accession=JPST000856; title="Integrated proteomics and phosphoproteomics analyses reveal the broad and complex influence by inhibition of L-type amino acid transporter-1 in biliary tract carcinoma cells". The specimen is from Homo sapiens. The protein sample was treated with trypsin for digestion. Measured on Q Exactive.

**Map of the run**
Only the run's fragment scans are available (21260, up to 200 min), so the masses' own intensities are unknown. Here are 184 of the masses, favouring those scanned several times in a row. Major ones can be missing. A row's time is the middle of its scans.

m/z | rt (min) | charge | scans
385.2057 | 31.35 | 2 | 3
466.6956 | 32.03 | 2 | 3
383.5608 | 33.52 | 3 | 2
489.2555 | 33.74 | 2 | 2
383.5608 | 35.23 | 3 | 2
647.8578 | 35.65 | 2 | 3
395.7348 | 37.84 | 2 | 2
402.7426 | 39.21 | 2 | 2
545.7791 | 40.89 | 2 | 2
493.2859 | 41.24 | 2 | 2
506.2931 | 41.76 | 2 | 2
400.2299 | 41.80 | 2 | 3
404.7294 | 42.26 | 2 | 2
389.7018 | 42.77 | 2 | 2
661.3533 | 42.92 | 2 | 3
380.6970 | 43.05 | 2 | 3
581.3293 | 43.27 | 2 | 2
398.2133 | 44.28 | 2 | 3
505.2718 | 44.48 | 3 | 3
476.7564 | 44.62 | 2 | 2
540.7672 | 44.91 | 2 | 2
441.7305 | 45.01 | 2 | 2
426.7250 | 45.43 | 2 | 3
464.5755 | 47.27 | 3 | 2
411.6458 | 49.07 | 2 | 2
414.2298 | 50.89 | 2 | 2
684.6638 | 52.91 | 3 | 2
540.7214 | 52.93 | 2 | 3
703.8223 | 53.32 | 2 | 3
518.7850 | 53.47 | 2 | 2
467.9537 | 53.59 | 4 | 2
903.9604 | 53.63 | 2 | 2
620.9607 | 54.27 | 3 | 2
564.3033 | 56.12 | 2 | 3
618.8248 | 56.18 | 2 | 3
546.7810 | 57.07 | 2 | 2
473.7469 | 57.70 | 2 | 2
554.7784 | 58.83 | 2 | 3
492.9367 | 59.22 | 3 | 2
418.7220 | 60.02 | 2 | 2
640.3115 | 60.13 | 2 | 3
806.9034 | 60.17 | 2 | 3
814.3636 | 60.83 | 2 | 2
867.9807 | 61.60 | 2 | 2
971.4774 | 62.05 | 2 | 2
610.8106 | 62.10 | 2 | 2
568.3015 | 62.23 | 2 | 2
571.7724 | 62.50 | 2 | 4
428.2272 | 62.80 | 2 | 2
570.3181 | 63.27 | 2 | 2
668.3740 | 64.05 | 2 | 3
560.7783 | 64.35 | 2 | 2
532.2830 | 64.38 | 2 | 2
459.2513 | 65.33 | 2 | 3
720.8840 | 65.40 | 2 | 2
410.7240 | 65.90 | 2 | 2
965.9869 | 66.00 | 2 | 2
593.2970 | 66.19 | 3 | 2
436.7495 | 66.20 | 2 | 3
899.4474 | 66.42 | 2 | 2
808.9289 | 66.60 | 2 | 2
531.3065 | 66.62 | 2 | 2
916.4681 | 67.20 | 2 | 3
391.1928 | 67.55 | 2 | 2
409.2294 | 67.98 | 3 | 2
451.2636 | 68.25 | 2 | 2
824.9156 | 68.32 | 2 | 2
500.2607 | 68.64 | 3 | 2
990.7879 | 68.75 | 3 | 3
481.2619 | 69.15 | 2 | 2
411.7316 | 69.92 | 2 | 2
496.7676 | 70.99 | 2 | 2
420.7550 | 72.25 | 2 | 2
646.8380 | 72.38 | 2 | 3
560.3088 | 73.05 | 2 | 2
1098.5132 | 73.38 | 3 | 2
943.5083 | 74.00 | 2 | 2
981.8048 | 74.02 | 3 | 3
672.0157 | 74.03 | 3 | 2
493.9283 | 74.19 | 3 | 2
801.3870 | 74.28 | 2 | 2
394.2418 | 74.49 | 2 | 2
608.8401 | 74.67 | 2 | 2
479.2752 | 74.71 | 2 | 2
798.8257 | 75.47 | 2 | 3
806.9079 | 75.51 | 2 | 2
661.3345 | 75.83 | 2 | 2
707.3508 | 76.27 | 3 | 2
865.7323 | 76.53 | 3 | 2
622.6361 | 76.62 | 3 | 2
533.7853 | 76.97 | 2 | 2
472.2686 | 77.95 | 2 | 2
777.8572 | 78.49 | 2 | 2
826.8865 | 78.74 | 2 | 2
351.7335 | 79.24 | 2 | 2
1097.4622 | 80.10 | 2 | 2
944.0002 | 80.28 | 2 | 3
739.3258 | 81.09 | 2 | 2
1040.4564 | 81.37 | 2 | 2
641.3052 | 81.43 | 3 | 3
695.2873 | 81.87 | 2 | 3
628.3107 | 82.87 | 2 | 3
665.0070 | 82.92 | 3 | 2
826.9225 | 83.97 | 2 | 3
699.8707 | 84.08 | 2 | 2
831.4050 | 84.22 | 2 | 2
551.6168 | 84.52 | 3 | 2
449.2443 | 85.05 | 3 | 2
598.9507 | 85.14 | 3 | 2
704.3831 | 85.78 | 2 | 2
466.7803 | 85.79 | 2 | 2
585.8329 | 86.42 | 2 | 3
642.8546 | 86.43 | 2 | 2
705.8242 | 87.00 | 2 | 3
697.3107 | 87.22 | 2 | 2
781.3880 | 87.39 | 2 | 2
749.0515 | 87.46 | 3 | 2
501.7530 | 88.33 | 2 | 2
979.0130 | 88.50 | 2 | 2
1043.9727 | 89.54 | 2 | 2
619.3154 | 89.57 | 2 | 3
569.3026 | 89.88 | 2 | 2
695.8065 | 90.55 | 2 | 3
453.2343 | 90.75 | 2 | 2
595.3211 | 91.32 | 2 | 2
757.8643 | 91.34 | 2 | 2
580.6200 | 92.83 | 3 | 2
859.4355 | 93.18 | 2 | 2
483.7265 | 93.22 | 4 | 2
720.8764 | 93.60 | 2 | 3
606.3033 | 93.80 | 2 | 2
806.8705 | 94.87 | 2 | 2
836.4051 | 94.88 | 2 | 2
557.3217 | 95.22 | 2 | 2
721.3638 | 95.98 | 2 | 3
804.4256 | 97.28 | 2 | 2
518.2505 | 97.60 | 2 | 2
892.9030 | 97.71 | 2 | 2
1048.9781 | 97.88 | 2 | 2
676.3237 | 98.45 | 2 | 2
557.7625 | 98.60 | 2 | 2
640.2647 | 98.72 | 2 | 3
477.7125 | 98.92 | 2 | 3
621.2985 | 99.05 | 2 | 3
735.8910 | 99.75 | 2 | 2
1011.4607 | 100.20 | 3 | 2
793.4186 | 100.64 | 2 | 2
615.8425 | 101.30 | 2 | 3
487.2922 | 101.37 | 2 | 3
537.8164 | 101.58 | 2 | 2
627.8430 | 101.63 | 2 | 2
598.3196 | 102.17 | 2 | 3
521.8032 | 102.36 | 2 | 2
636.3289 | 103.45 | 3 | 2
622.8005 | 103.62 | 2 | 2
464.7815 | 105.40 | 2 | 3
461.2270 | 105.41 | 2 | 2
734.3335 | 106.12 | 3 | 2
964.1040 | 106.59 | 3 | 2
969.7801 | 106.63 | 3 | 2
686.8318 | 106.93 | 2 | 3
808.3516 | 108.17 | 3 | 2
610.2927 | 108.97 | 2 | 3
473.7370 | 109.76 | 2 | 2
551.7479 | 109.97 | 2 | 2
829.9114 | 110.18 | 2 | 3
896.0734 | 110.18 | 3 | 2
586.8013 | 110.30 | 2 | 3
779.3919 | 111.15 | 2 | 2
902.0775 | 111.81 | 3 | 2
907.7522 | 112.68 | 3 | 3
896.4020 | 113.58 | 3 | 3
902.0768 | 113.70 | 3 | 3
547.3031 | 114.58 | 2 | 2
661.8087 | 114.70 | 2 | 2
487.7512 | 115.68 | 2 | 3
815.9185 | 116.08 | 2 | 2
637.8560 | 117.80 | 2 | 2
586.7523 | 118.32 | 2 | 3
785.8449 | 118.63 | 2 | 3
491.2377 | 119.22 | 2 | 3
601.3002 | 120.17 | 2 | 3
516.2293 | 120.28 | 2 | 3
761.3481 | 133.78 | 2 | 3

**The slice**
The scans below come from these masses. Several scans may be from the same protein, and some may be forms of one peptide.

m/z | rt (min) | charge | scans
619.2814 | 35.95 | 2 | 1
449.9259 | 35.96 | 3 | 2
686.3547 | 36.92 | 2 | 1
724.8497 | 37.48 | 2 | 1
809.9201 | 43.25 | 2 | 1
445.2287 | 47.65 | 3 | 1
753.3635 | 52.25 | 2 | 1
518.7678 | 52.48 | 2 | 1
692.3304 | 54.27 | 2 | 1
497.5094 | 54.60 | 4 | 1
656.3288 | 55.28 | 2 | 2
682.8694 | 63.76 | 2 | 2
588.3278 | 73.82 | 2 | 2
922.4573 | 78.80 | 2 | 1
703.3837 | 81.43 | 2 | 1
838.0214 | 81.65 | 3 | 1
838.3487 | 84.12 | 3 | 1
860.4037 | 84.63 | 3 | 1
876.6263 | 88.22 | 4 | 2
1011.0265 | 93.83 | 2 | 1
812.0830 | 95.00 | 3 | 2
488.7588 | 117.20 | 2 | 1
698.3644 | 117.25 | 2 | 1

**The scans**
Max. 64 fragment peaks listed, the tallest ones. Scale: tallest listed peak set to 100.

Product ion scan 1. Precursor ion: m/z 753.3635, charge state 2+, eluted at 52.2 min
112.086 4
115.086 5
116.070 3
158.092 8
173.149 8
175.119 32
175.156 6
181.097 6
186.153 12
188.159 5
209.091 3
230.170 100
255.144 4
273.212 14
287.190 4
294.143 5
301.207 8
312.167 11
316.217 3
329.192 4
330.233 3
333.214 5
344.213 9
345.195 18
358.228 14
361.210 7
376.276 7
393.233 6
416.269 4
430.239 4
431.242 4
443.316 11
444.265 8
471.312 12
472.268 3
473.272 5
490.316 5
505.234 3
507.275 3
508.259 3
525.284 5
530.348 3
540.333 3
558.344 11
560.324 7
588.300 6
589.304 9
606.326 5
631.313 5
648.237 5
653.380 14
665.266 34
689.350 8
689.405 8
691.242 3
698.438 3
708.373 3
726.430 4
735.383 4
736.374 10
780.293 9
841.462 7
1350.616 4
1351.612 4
Proposed peptides: {"[TMT6plex]-AGLSPAN[Deamidated]C[Carbamidomethyl]QSDR": "firm, 99%"}
Source protein: Ribosome biogenesis protein BMS1 homolog (BMS1, Q14692)
Peaks accounted for: y1 at 175.119, y4 at 505.234, y5 at 665.266, y6 at 780.293, b1 at 301.207, b2 at 358.228, b3 at 471.312, b4 at 558.344, b6 at 726.430, b7 at 841.462, y1-NH3 at 158.092, y5-NH3 at 648.237, b4-H2O at 540.333, a1 at 273.212, a2 at 330.233, a3 at 443.316, a4 at 530.348, a6 at 698.438, imm(R-NH3) at 112.086, tag ion at 230.170

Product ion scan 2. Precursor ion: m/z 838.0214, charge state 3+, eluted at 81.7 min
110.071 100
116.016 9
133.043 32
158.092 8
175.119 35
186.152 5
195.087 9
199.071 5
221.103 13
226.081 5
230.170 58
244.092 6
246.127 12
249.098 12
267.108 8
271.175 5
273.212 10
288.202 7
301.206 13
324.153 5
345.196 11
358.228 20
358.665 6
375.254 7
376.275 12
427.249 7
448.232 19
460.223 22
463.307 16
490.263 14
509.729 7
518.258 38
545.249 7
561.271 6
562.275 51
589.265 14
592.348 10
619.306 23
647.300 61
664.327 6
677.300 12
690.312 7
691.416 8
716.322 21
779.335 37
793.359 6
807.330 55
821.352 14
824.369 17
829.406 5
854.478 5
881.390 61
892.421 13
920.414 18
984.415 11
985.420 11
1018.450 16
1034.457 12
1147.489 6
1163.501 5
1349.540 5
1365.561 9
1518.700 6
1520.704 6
Proposed peptides: {"[TMT6plex]-AGC[Carbamidomethyl]EC[Carbamidomethyl]LNESDEHGFDNC[Carbamidomethyl]LR": "firm, 99%"}
Source protein: Thioredoxin-like protein 1 (TXNL1, O43396)
Peaks accounted for: y1 at 175.119, y2 at 288.202, y3 at 448.232, y4 at 562.275, y5 at 677.300, y6 at 824.369, y7 at 881.390, y8 at 1018.450, y8²⁺ at 509.729, y9 at 1147.489, y11 at 1349.540, b1 at 301.206, b2 at 358.228, b3 at 518.258, b4 at 647.300, b5 at 807.330, b6 at 920.414, b7 at 1034.457, b8 at 1163.501, b10 at 1365.561, y1-NH3 at 158.092, y2-NH3 at 271.175, y4-NH3 at 545.249, a1 at 273.212, a3 at 490.263, a4 at 619.306, a5 at 779.335, a6 at 892.421, HG internal at 195.087, NE-H2O internal at 226.081, NE internal at 244.092, EH-H2O internal at 249.098, EH internal at 267.108, imm(H) at 110.071, imm(C(cam)) at 133.043, tag ion at 230.170

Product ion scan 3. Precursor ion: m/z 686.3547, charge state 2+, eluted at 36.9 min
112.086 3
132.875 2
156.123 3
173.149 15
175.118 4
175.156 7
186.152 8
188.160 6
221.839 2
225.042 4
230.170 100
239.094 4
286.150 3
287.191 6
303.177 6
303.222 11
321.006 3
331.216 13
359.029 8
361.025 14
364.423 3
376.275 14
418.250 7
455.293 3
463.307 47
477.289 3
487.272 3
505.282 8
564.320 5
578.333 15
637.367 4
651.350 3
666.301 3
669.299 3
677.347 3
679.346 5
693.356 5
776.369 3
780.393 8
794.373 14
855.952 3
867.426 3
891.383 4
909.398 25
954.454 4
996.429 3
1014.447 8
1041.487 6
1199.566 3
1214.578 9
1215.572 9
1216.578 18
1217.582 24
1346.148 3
Proposed peptides: {"[TMT6plex]-TSSSSDDSK[TMT6plex]": "firm, 99%"}
Source protein: Palmitoyltransferase ZDHHC5 (ZDHHC5, Q9C0B5)
Peaks accounted for: y1 at 376.275, y2 at 463.307, y3 at 578.333, y4 at 693.356, y5 at 780.393, y6 at 867.426, y7 at 954.454, y8 at 1041.487, b1 at 331.216, b2 at 418.250, b3 at 505.282, b5 at 679.346, b6 at 794.373, b7 at 909.398, b8 at 996.429, b3-H2O at 487.272, b7-H2O at 891.383, a1 at 303.222, a3 at 477.289, a5 at 651.350, prec-H2O²⁺ at 677.347, tag ion at 230.170

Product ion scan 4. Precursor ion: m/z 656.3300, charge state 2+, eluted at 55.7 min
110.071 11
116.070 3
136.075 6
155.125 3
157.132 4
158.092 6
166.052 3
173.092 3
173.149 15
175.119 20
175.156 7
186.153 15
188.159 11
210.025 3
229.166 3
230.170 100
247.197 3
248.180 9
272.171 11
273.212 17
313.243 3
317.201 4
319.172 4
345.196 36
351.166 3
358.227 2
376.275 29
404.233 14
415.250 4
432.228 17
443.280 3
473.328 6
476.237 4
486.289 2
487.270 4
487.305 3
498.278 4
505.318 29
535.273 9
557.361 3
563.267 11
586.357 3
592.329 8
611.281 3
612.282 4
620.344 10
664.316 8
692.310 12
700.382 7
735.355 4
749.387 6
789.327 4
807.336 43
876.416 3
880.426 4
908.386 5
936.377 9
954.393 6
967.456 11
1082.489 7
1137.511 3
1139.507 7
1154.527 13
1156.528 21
Proposed peptides: {"[TMT6plex]-DSMEDEK[TMT6plex]": "firm, 99%"}
Source protein: Phospholipase DDHD1 (DDHD1, Q8NEL9)
Peaks accounted for: y1 at 376.275, y2 at 505.318, y3 at 620.344, y4 at 749.387, y5 at 880.426, y6 at 967.456, b1 at 345.196, b2 at 432.228, b3 at 563.267, b4 at 692.310, b5 at 807.336, b6 at 936.377, y2-H2O at 487.305, b5-H2O at 789.327, a1 at 317.201, a2 at 404.233, a3 at 535.273, a4 at 664.316, a6 at 908.386, tag ion at 230.170

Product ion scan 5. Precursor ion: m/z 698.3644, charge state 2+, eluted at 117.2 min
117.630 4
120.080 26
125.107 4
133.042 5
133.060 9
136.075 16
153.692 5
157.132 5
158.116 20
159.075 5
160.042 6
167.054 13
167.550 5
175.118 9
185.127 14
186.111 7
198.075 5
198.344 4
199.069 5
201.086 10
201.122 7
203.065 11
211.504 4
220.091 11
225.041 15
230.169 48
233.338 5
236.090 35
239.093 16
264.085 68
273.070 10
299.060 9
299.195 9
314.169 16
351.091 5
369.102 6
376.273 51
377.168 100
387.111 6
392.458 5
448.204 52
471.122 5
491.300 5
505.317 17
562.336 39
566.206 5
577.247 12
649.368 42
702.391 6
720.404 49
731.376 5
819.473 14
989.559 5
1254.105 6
Proposed peptides: not identified

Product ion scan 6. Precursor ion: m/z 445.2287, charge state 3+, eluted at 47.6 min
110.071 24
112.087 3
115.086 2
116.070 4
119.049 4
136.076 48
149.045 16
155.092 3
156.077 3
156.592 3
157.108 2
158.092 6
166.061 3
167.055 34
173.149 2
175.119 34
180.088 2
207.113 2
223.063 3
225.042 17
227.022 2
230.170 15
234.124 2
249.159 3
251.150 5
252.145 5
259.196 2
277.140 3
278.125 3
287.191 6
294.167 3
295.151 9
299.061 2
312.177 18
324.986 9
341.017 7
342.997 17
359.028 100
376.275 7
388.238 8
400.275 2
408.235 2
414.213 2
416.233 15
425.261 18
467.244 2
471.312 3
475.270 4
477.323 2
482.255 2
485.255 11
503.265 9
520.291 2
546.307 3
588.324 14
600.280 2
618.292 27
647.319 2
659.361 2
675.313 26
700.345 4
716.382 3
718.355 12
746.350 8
Proposed peptides: {"[TMT6plex]-GESDGAYIHR": "firm, 99%"}
Source protein: Coiled-coil domain-containing protein 137 (CCDC137, Q6PK04)
Peaks accounted for: y1 at 175.119, y2 at 312.177, y2²⁺ at 156.592, y3 at 425.261, y4 at 588.324, y5 at 659.361, y6 at 716.382, b1 at 287.191, b2 at 416.233, b3 at 503.265, b4 at 618.292, b5 at 675.313, b6 at 746.350, y1-H2O at 157.108, y1-NH3 at 158.092, y2-H2O at 294.167, y2-NH3 at 295.151, y3-NH3 at 408.235, b3-H2O at 485.255, b4-H2O at 600.280, a1 at 259.196, a2 at 388.238, a3 at 475.270, a5 at 647.319, a6 at 718.355, IH internal at 251.150, YIH internal at 414.213, imm(H) at 110.071, imm(R-NH3) at 112.087, imm(Y) at 136.076, tag ion at 230.170

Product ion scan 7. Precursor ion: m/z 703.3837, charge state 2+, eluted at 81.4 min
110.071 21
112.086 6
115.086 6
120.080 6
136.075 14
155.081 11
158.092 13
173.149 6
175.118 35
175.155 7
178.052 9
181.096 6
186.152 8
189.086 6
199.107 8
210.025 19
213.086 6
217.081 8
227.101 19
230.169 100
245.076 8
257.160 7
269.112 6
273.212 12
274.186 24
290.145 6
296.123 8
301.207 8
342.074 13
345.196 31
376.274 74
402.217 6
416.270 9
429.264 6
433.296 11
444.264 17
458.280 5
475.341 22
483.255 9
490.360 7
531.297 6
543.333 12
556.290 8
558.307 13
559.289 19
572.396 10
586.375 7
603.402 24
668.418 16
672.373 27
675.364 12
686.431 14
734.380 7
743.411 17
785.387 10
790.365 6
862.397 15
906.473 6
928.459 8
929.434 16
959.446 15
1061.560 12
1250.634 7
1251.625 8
Proposed peptides: {"[TMT6plex]-DVVQ[Deamidated]AYPEVR": "good, 90%"}
Source protein: ATP-dependent RNA helicase A (DHX9, Q08211)
Peaks accounted for: y1 at 175.118, y2 at 274.186, y6 at 734.380, y9 at 1061.560, b1 at 345.196, b2 at 444.264, b3 at 543.333, b4 at 672.373, b5 at 743.411, b6 at 906.473, y1-NH3 at 158.092, y2-NH3 at 257.160, y4-NH3 at 483.255, a2 at 416.270, imm(R-NH3) at 112.086, imm(Y) at 136.075, tag ion at 230.169

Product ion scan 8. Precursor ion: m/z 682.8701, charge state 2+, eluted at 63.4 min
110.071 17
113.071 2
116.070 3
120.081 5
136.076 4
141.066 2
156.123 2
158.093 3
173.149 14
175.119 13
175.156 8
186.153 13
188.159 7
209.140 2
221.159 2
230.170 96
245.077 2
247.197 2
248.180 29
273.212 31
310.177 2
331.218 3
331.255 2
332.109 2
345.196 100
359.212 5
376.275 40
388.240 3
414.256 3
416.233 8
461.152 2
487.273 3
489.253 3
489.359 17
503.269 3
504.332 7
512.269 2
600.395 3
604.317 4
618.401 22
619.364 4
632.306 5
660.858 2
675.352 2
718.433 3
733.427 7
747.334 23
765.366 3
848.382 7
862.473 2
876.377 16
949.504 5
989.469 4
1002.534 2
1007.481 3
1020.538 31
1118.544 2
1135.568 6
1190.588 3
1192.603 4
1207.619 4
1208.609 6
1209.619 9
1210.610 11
Proposed peptides: {"[TMT6plex]-DASEDELK[TMT6plex]": "tentative, 50%", "[TMT6plex]-DASDEELK[TMT6plex]": "speculative, 20%", "anything else": "speculative, 30%"}
These differ by one swap of neighbours.
Peaks accounted for (first sequence): y1 at 376.275, y2 at 489.359, y3 at 618.401, y4 at 733.427, y5 at 862.473, y6 at 949.504, y7 at 1020.538, b1 at 345.196, b2 at 416.233, b3 at 503.269, b4 at 632.306, b5 at 747.334, b6 at 876.377, b7 at 989.469, y3-H2O at 600.395, y7-H2O at 1002.534, a2 at 388.240, a4 at 604.317, a6 at 848.382, ED internal at 245.077, SED internal at 332.109, SEDE internal at 461.152, tag ion at 230.170

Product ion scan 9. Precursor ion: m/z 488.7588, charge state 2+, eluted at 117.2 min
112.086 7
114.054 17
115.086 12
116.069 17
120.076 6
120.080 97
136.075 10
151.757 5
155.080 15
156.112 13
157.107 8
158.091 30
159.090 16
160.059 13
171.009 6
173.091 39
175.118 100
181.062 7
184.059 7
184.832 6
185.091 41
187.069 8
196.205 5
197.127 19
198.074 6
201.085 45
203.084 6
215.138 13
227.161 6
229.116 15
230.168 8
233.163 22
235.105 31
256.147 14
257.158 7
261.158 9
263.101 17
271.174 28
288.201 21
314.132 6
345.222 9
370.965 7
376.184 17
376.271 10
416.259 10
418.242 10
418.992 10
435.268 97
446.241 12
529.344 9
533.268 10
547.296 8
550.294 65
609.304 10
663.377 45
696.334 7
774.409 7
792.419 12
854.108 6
Proposed peptides: {"[Acetyl]-AAEIDFLR": "firm, 99%"}
Source protein: Sodium channel and clathrin linker 1 (SCLT1, Q96NL6)
Peaks accounted for: y1 at 175.118, y2 at 288.201, y3 at 435.268, y4 at 550.294, y5 at 663.377, y6 at 792.419, b1 at 114.054, b2 at 185.091, b3 at 314.132, y1-H2O at 157.107, y1-NH3 at 158.091, y2-NH3 at 271.174, y3-NH3 at 418.242, y4-NH3 at 533.268, y6-H2O at 774.409, AE-CO internal at 173.091, AE internal at 201.085, ID internal at 229.116, FL-CO internal at 233.163, DF-CO internal at 235.105, FL internal at 261.158, DF internal at 263.101, IDF internal at 376.184, imm(R-NH3) at 112.086, imm(F) at 120.080

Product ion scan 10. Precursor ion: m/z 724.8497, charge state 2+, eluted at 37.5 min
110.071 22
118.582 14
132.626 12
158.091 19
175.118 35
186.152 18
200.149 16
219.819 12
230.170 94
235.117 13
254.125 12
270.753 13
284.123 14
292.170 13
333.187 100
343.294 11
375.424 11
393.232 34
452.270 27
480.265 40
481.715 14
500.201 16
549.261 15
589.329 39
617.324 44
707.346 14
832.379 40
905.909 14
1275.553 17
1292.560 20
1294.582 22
Proposed peptides: {"[TMT6plex]-YSHPGETDGTR": "firm, 98%"}
Source protein: Protein mono-ADP-ribosyltransferase PARP4 (PARP4, Q9UKK3)
Peaks accounted for: y1 at 175.118, y3 at 333.187, y5 at 549.261, y8 at 832.379, b1 at 393.232, b2 at 480.265, b3 at 617.324, y1-NH3 at 158.091, a2 at 452.270, a3 at 589.329, HP internal at 235.117, PGE internal at 284.123, PGETD internal at 500.201, imm(H) at 110.071, tag ion at 230.170

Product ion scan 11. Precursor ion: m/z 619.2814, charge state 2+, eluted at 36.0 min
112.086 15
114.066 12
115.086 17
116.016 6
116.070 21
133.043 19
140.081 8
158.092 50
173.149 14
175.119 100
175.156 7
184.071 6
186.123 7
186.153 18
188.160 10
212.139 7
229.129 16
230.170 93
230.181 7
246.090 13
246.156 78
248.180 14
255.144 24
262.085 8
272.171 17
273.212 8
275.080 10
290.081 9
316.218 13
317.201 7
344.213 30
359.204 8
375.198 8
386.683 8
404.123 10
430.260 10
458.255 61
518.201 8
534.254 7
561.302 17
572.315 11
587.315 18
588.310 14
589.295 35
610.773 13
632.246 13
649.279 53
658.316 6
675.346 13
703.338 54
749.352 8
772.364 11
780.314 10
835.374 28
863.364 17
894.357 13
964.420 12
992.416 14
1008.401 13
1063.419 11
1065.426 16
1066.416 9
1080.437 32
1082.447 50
Proposed peptides: {"[TMT6plex]-NNMNC[Carbamidomethyl]EAR": "firm, 99%"}
Source protein: Protein Njmu-R1 (C17orf75, Q9HAS0)
Peaks accounted for: y1 at 175.119, y2 at 246.156, y3 at 375.198, y6 at 780.314, y7 at 894.357, b1 at 344.213, b2 at 458.255, b3 at 589.295, b4 at 703.338, b5 at 863.364, b6 at 992.416, y1-NH3 at 158.092, y2-NH3 at 229.129, y4-NH3 at 518.201, y5-NH3 at 632.246, a1 at 316.218, a2 at 430.260, a3 at 561.302, a4 at 675.346, a5 at 835.374, a6 at 964.420, prec-NH3²⁺ at 610.773, NM internal at 246.090, C[Carbamidomethyl]E-CO internal at 262.085, NC[Carbamidomethyl] internal at 275.080, C[Carbamidomethyl]E internal at 290.081, NC[Carbamidomethyl]E internal at 404.123, imm(R-NH3) at 112.086, imm(C(cam)) at 133.043, tag ion at 230.170

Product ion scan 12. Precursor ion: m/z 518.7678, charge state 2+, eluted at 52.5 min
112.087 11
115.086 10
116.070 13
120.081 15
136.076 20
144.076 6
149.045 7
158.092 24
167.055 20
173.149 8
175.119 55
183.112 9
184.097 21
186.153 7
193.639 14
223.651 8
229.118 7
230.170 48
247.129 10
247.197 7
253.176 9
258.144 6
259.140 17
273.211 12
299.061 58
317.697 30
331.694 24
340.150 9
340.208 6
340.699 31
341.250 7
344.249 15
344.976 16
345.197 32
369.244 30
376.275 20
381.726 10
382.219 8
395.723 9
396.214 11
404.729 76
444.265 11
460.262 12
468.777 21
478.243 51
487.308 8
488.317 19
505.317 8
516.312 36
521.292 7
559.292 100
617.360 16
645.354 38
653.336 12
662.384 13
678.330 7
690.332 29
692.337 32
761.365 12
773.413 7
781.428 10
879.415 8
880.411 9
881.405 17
Proposed peptides: {"[TMT6plex]-DVDMATR": "firm, 99%"}
Source protein: Triple functional domain protein (TRIO, O75962)
Peaks accounted for: y1 at 175.119, y4 at 478.243, y6 at 692.337, b1 at 345.197, b2 at 444.265, b3 at 559.292, b4 at 690.332, b5 at 761.365, y1-NH3 at 158.092, y2-NH3 at 259.140, imm(R-NH3) at 112.087, tag ion at 230.170

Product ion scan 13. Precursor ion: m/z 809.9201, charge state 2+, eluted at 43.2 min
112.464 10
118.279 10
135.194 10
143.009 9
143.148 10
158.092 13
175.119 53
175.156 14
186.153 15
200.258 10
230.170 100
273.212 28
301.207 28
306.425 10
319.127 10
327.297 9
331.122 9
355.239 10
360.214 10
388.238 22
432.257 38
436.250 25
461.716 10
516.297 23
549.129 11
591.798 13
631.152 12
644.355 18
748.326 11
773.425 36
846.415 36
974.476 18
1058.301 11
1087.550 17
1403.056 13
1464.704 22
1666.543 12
Proposed peptides: {"[TMT6plex]-ASQQSN[Deamidated]QIQTQR": "firm, 99%"}
Source protein: CTD small phosphatase-like protein 2 (CTDSPL2, Q05D32)
Peaks accounted for: y1 at 175.119, y6 at 773.425, b1 at 301.207, b2 at 388.238, b3 at 516.297, b4 at 644.355, b6 at 846.415, b7 at 974.476, b8 at 1087.550, y1-NH3 at 158.092, a1 at 273.212, QSN[Deamidated] internal at 331.122, tag ion at 230.170

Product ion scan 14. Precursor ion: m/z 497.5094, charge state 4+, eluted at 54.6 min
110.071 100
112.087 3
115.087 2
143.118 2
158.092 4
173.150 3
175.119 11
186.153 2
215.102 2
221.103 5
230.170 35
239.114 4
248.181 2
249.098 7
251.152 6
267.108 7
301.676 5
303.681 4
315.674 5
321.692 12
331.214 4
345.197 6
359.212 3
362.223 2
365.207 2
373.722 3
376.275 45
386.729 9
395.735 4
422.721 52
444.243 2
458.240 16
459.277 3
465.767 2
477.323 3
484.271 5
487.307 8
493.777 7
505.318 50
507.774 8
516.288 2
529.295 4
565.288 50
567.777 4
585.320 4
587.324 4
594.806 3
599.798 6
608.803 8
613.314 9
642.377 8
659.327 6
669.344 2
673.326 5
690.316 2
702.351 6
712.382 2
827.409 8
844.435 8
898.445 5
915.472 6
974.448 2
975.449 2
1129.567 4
Proposed peptides: {"[TMT6plex]-DREVN[Deamidated]AVDSEHEK[TMT6plex]": "firm, 99%"}
Source protein: Insulin-degrading enzyme (IDE, P14735)
Peaks accounted for: y1 at 376.275, y2 at 505.318, y3 at 642.377, y3²⁺ at 321.692, b1 at 345.197, b2²⁺ at 251.152, b3²⁺ at 315.674, b4²⁺ at 365.207, b5 at 844.435, b5²⁺ at 422.721, b6 at 915.472, b6²⁺ at 458.240, b7²⁺ at 507.774, b8 at 1129.567, b8²⁺ at 565.288, b9²⁺ at 608.803, b10²⁺ at 673.326, y2-H2O at 487.307, b2-NH3 at 484.271, b3-NH3 at 613.314, b4-NH3 at 712.382, b5-NH3 at 827.409, b6-NH3 at 898.445, b9-H2O²⁺ at 599.798, VN[Deamidated] internal at 215.102, EH-CO internal at 239.114, EH-H2O internal at 249.098, EH internal at 267.108, imm(H) at 110.071, imm(R-NH3) at 112.087, tag ion at 230.170

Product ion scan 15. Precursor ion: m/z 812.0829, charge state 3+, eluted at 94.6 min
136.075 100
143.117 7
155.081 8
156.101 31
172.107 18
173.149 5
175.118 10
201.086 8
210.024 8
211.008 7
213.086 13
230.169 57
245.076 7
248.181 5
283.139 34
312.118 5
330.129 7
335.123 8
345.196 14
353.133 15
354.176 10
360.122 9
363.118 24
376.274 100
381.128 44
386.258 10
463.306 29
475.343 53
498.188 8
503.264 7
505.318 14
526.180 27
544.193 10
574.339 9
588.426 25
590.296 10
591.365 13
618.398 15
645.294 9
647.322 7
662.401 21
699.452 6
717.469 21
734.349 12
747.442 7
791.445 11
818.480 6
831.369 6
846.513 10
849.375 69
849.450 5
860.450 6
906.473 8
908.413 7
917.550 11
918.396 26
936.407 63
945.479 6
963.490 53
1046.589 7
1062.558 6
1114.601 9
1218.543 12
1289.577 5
Proposed peptides: {"[TMT6plex]-N[Deamidated]GTSGSDSPGQAVEAEEIVK[TMT6plex]": "firm, 99%"}
Source protein: CTD small phosphatase-like protein 2 (CTDSPL2, Q05D32)
Peaks accounted for: y1 at 376.274, y2 at 475.343, y3 at 588.426, y4 at 717.469, y5 at 846.513, y6 at 917.550, y7 at 1046.589, b1 at 345.196, b3 at 503.264, b4 at 590.296, b5 at 647.322, b6 at 734.349, b7 at 849.375, b8 at 936.407, b11 at 1218.543, b12 at 1289.577, y4-H2O at 699.452, b7-H2O at 831.369, b8-H2O at 918.396, a8 at 908.413, PGQ internal at 283.139, EAE-H2O internal at 312.118, EAE internal at 330.129, PGQA internal at 354.176, tag ion at 230.169

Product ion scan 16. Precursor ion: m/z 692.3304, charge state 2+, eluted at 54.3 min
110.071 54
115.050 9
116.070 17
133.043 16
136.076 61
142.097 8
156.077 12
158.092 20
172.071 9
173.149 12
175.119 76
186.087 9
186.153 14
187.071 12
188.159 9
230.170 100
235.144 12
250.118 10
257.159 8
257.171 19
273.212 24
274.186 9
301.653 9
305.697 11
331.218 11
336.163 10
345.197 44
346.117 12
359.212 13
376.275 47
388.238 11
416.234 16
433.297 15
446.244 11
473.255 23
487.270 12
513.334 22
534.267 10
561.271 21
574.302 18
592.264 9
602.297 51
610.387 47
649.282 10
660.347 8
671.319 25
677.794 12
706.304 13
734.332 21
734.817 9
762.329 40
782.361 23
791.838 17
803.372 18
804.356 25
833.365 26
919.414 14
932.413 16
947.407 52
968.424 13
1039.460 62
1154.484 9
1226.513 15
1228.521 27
Proposed peptides: {"[TMT6plex]-DAGEC[Carbamidomethyl]ANYVR": "firm, 99%"}
Source protein: Semaphorin-3E (SEMA3E, O15041)
Peaks accounted for: y1 at 175.119, y2 at 274.186, y6 at 782.361, y8 at 968.424, y9 at 1039.460, b1 at 345.197, b2 at 416.234, b3 at 473.255, b4 at 602.297, b5 at 762.329, b6 at 833.365, b7 at 947.407, y1-NH3 at 158.092, y2-NH3 at 257.159, y4-NH3 at 534.267, a2 at 388.238, a4 at 574.302, a5 at 734.332, a7 at 919.414, C[Carbamidomethyl]AN internal at 346.117, imm(C(cam)) at 133.043, imm(Y) at 136.076, tag ion at 230.170

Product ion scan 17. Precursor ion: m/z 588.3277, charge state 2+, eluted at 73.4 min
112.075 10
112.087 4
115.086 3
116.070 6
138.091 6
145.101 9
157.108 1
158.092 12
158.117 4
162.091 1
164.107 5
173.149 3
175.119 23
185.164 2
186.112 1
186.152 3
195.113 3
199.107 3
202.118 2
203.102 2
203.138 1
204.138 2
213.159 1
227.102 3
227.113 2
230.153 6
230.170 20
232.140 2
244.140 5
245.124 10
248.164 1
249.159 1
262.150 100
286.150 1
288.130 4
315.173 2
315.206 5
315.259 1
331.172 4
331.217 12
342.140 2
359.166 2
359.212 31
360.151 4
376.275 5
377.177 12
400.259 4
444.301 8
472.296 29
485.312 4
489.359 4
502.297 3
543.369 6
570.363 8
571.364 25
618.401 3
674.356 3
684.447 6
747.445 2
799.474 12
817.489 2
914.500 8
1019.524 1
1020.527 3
Proposed peptides: {"[TMT6plex]-ELVLDN[Deamidated]SR": "firm, 99%"}
Source protein: Acidic leucine-rich nuclear phosphoprotein 32 family member A (ANP32A, P39687)
Peaks accounted for: y1 at 175.119, y2 at 262.150, y3 at 377.177, b1 at 359.212, b2 at 472.296, b3 at 571.364, b4 at 684.447, b5 at 799.474, b6 at 914.500, y1-H2O at 157.108, y1-NH3 at 158.092, y2-H2O at 244.140, y2-NH3 at 245.124, y3-H2O at 359.166, y3-NH3 at 360.151, a1 at 331.217, a2 at 444.301, a3 at 543.369, LV-CO internal at 185.164, LV internal at 213.159, imm(R-NH3) at 112.087, tag ion at 230.170

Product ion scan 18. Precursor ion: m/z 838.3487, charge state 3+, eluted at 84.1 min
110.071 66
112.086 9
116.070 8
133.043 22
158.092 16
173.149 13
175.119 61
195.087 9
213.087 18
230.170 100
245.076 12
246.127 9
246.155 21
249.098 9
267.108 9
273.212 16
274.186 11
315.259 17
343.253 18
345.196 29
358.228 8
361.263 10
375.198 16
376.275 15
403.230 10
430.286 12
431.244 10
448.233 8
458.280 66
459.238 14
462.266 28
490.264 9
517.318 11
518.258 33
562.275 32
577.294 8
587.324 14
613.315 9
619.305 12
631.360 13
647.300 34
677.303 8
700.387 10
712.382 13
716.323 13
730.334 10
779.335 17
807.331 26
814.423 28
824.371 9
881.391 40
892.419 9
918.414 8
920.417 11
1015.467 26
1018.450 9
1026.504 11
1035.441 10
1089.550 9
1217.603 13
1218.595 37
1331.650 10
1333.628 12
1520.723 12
Compared with scan 2, the neutral mass is about 0.98 Da heavier. Recurring here: scan 2's b6, y1, y3, y4, y5, y6, y7 and y8. Shifted by that mass: that scan's b7 to 1035.441.
Proposed peptides: {"[TMT6plex]-AGC[Carbamidomethyl]EC[Carbamidomethyl]LN[Deamidated]ESDEHGFDNC[Carbamidomethyl]LR": "firm, 98%"}
Source protein: Thioredoxin-like protein 1 (TXNL1, O43396)
Peaks accounted for: y1 at 175.119, y3 at 448.233, y4 at 562.275, y5 at 677.303, y6 at 824.371, y7 at 881.391, y8 at 1018.450, b2 at 358.228, b3 at 518.258, b4 at 647.300, b5 at 807.331, b6 at 920.417, b7 at 1035.441, y1-NH3 at 158.092, a1 at 273.212, a3 at 490.264, a4 at 619.305, a5 at 779.335, a6 at 892.419, imm(H) at 110.071, imm(R-NH3) at 112.086, imm(C(cam)) at 133.043, tag ion at 230.170

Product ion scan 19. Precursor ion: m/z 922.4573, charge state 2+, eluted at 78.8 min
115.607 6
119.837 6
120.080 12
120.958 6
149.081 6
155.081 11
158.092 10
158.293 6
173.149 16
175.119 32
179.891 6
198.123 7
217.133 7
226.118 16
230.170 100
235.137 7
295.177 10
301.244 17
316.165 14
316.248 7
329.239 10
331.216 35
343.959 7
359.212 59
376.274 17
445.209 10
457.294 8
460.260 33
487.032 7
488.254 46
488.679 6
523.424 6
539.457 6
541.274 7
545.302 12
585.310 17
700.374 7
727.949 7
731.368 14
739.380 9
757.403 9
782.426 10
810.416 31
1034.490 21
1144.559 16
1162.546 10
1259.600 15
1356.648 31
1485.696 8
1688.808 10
Proposed peptides: {"[TMT6plex]-EEPPGAPFAENTAER": "firm, 99%"}
Source protein: Histone-lysine N-methyltransferase SETD1A (SETD1A, O15047)
Peaks accounted for: y1 at 175.119, y9 at 1034.490, y11 at 1162.546, y12 at 1259.600, y13 at 1356.648, y14 at 1485.696, b1 at 359.212, b2 at 488.254, b3 at 585.310, b5 at 739.380, b6 at 810.416, y1-NH3 at 158.092, a1 at 331.216, a2 at 460.260, a6 at 782.426, PG internal at 155.081, PGA internal at 226.118, APF internal at 316.165, PFAE internal at 445.209, PGAPFA internal at 541.274, imm(F) at 120.080, tag ion at 230.170

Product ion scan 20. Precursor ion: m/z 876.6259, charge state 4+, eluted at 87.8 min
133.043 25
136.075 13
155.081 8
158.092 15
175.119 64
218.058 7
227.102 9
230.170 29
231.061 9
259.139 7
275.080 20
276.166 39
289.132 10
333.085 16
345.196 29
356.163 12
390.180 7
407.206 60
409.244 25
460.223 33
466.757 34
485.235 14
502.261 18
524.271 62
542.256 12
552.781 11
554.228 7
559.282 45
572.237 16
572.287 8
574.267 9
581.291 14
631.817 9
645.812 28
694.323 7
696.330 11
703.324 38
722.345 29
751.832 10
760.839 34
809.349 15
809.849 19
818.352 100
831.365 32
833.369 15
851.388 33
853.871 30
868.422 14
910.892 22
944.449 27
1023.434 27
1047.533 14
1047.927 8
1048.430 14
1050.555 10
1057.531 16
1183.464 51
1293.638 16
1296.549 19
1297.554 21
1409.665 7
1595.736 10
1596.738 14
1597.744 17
Proposed peptides: {"[TMT6plex]-DK[TMT6plex]DDDGGEDDDANC[Carbamidomethyl]NLIC[Carbamidomethyl]GDEYGPETR": "firm, 99%"}
Source protein: ATP-dependent RNA helicase A (DHX9, Q08211)
Peaks accounted for: y1 at 175.119, y2 at 276.166, y4 at 502.261, y5 at 559.282, y6 at 722.345, y7 at 851.388, y9 at 1023.434, y10 at 1183.464, y11 at 1296.549, b1 at 345.196, b3²⁺ at 409.244, b4²⁺ at 466.757, b5 at 1047.533, b5²⁺ at 524.271, b6²⁺ at 552.781, b7²⁺ at 581.291, b8²⁺ at 645.812, b9²⁺ at 703.324, b10²⁺ at 760.839, b11²⁺ at 818.352, b12²⁺ at 853.871, b13²⁺ at 910.892, b15²⁺ at 1047.927, y1-NH3 at 158.092, y2-NH3 at 259.139, y4-NH3 at 485.235, y5-NH3 at 542.256, y7-H2O at 833.369, b7-H2O²⁺ at 572.287, b9-H2O²⁺ at 694.323, b10-H2O²⁺ at 751.832, b11-H2O²⁺ at 809.349, GP internal at 155.081, C[Carbamidomethyl]G internal at 218.058, PE internal at 227.102, DD internal at 231.061, NC[Carbamidomethyl] internal at 275.080, C[Carbamidomethyl]GD internal at 333.085, imm(C(cam)) at 133.043, imm(Y) at 136.075, tag ion at 230.170, b11-H2O²⁺ M+1 at 809.849, b15²⁺ M+1 at 1048.430, y11 M+1 at 1297.554

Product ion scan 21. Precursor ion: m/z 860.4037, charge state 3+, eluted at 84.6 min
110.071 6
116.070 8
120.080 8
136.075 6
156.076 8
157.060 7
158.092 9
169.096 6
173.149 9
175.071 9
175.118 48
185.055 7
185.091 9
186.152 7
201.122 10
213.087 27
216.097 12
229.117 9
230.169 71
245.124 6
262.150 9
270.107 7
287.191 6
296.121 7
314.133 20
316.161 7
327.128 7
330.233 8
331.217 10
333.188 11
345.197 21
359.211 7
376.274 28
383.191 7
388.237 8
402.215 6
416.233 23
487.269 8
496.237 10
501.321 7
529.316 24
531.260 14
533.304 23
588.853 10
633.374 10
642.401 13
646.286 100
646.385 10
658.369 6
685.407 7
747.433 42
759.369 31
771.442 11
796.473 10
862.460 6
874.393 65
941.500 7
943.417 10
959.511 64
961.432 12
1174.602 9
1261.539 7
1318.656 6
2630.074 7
Proposed peptides: {"[TMT6plex]-DGEDLDSQGDGSSQPDTISIASR": "firm, 99%"}
Source protein: Triple functional domain protein (TRIO, O75962)
Peaks accounted for: y1 at 175.118, y2 at 262.150, y3 at 333.188, y5 at 533.304, y6 at 646.385, y7 at 747.433, y8 at 862.460, y9 at 959.511, y11 at 1174.602, y13 at 1318.656, b1 at 345.197, b2 at 402.215, b3 at 531.260, b4 at 646.286, b5 at 759.369, b6 at 874.393, b7 at 961.432, b10 at 1261.539, y1-NH3 at 158.092, y2-NH3 at 245.124, y3-NH3 at 316.161, y9-H2O at 941.500, b7-H2O at 943.417, SS-H2O internal at 157.060, SS internal at 175.071, PD-CO internal at 185.091, IS internal at 201.122, PD internal at 213.087, SQ internal at 216.097, DL internal at 229.117, PDT-H2O internal at 296.121, PDT internal at 314.133, tag ion at 230.169

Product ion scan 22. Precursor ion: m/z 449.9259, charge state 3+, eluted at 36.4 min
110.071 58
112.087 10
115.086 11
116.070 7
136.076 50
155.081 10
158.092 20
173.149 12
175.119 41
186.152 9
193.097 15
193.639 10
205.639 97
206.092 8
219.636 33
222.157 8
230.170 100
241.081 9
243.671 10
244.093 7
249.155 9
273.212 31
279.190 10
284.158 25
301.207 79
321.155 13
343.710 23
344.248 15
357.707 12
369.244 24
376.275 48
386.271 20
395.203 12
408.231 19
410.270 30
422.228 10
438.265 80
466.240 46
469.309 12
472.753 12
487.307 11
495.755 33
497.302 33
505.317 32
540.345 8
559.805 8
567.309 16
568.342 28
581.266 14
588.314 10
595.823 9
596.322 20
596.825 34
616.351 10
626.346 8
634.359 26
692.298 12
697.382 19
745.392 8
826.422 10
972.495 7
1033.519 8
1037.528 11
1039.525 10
Proposed peptides: {"[TMT6plex]-RQAEEEK[TMT6plex]": "firm, 98%"}
Source protein: Ubiquitin carboxyl-terminal hydrolase 5 (USP5, P45974)
Peaks accounted for: y1 at 376.275, y2 at 505.317, y3 at 634.359, b1 at 386.271, b1²⁺ at 193.639, b4²⁺ at 357.707, b5²⁺ at 422.228, b6 at 972.495, y2-H2O at 487.307, y3-H2O at 616.351, y4-H2O at 745.392, b2-NH3 at 497.302, b2-NH3²⁺ at 249.155, b3-NH3 at 568.342, b4-NH3 at 697.382, b5-NH3 at 826.422, imm(R-NH3) at 112.087, tag ion at 230.170
Probable second peptide in the scan: [TMT6plex]-AHEAQDAGYR (3+), giving y1 at 175.119, y3 at 395.203, b2 at 438.265, y4 at 466.240, b3 at 567.309, y5 at 581.266

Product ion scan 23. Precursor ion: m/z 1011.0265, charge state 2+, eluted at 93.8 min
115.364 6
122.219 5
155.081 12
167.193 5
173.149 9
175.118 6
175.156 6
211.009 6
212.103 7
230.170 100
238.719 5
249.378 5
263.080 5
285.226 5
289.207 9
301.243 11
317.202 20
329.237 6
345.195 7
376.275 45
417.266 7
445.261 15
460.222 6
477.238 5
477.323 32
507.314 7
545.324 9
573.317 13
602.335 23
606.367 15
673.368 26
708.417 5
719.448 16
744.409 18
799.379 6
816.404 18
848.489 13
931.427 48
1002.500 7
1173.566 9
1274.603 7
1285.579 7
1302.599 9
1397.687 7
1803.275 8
Proposed peptides: {"[TMT6plex]-SQQQDDIEELETK[TMT6plex]": "firm, 99%"}
Source protein: Serine/threonine-protein kinase WNK1 (WNK1, Q9H4A3)
Peaks accounted for: y1 at 376.275, y2 at 477.323, y3 at 606.367, y4 at 719.448, y5 at 848.489, b1 at 317.202, b2 at 445.261, b3 at 573.317, b5 at 816.404, b6 at 931.427, b8 at 1173.566, b9 at 1302.599, b5-NH3 at 799.379, b9-NH3 at 1285.579, a1 at 289.207, a2 at 417.266, a3 at 545.324, a9 at 1274.603, tag ion at 230.170

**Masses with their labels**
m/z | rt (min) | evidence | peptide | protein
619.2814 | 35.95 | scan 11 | [TMT6plex]-NNMNC[Carbamidomethyl]EAR | C17orf75
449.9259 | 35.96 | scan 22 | [TMT6plex]-RQAEEEK[TMT6plex] | USP5
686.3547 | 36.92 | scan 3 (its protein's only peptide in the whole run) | [TMT6plex]-TSSSSDDSK[TMT6plex] | ZDHHC5 (rests on one peptide)
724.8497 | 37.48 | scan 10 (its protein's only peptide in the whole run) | [TMT6plex]-YSHPGETDGTR | PARP4 (rests on one peptide)
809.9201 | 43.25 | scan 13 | [TMT6plex]-ASQQSN[Deamidated]QIQTQR | CTDSPL2
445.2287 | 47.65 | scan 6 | [TMT6plex]-GESDGAYIHR | CCDC137
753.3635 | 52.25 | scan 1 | [TMT6plex]-AGLSPAN[Deamidated]C[Carbamidomethyl]QSDR | BMS1
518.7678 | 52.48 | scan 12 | [TMT6plex]-DVDMATR | TRIO
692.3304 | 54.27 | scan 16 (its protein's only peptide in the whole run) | [TMT6plex]-DAGEC[Carbamidomethyl]ANYVR | SEMA3E (rests on one peptide)
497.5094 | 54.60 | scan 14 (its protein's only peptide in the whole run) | [TMT6plex]-DREVN[Deamidated]AVDSEHEK[TMT6plex] | IDE (rests on one peptide)
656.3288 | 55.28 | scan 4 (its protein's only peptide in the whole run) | [TMT6plex]-DSMEDEK[TMT6plex] | DDHD1 (rests on one peptide)
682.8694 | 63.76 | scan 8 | [TMT6plex]-DASEDELK[TMT6plex] (uncertain) | -
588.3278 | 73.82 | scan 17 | [TMT6plex]-ELVLDN[Deamidated]SR | ANP32A
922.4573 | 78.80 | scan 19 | [TMT6plex]-EEPPGAPFAENTAER | SETD1A
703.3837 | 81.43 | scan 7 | [TMT6plex]-DVVQ[Deamidated]AYPEVR | DHX9
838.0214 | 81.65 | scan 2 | [TMT6plex]-AGC[Carbamidomethyl]EC[Carbamidomethyl]LNESDEHGFDNC[Carbamidomethyl]LR | TXNL1
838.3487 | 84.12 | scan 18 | [TMT6plex]-AGC[Carbamidomethyl]EC[Carbamidomethyl]LN[Deamidated]ESDEHGFDNC[Carbamidomethyl]LR | TXNL1
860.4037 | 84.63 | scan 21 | [TMT6plex]-DGEDLDSQGDGSSQPDTISIASR | TRIO
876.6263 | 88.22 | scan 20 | [TMT6plex]-DK[TMT6plex]DDDGGEDDDANC[Carbamidomethyl]NLIC[Carbamidomethyl]GDEYGPETR | DHX9
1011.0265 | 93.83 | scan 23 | [TMT6plex]-SQQQDDIEELETK[TMT6plex] | WNK1
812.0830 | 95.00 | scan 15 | [TMT6plex]-N[Deamidated]GTSGSDSPGQAVEAEEIVK[TMT6plex] | CTDSPL2
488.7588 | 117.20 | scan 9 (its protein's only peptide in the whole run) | [Acetyl]-AAEIDFLR | SCLT1 (rests on one peptide)
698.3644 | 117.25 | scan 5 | unknown | -

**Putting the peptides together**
- Scans 7 and 20: 2 peptides of ATP-dependent RNA helicase A (DHX9, Q08211). These scans cover residues 529-538 and 595-621 of its 1270 residues.
- Scans 12 and 21: 2 peptides of Triple functional domain protein (TRIO, O75962). These scans cover residues 871-877 and 1621-1643 of its 3097 residues.
- Scans 13 and 15: 2 peptides of CTD small phosphatase-like protein 2 (CTDSPL2, Q05D32). These scans cover residues 8-19 and 158-177 of its 466 residues.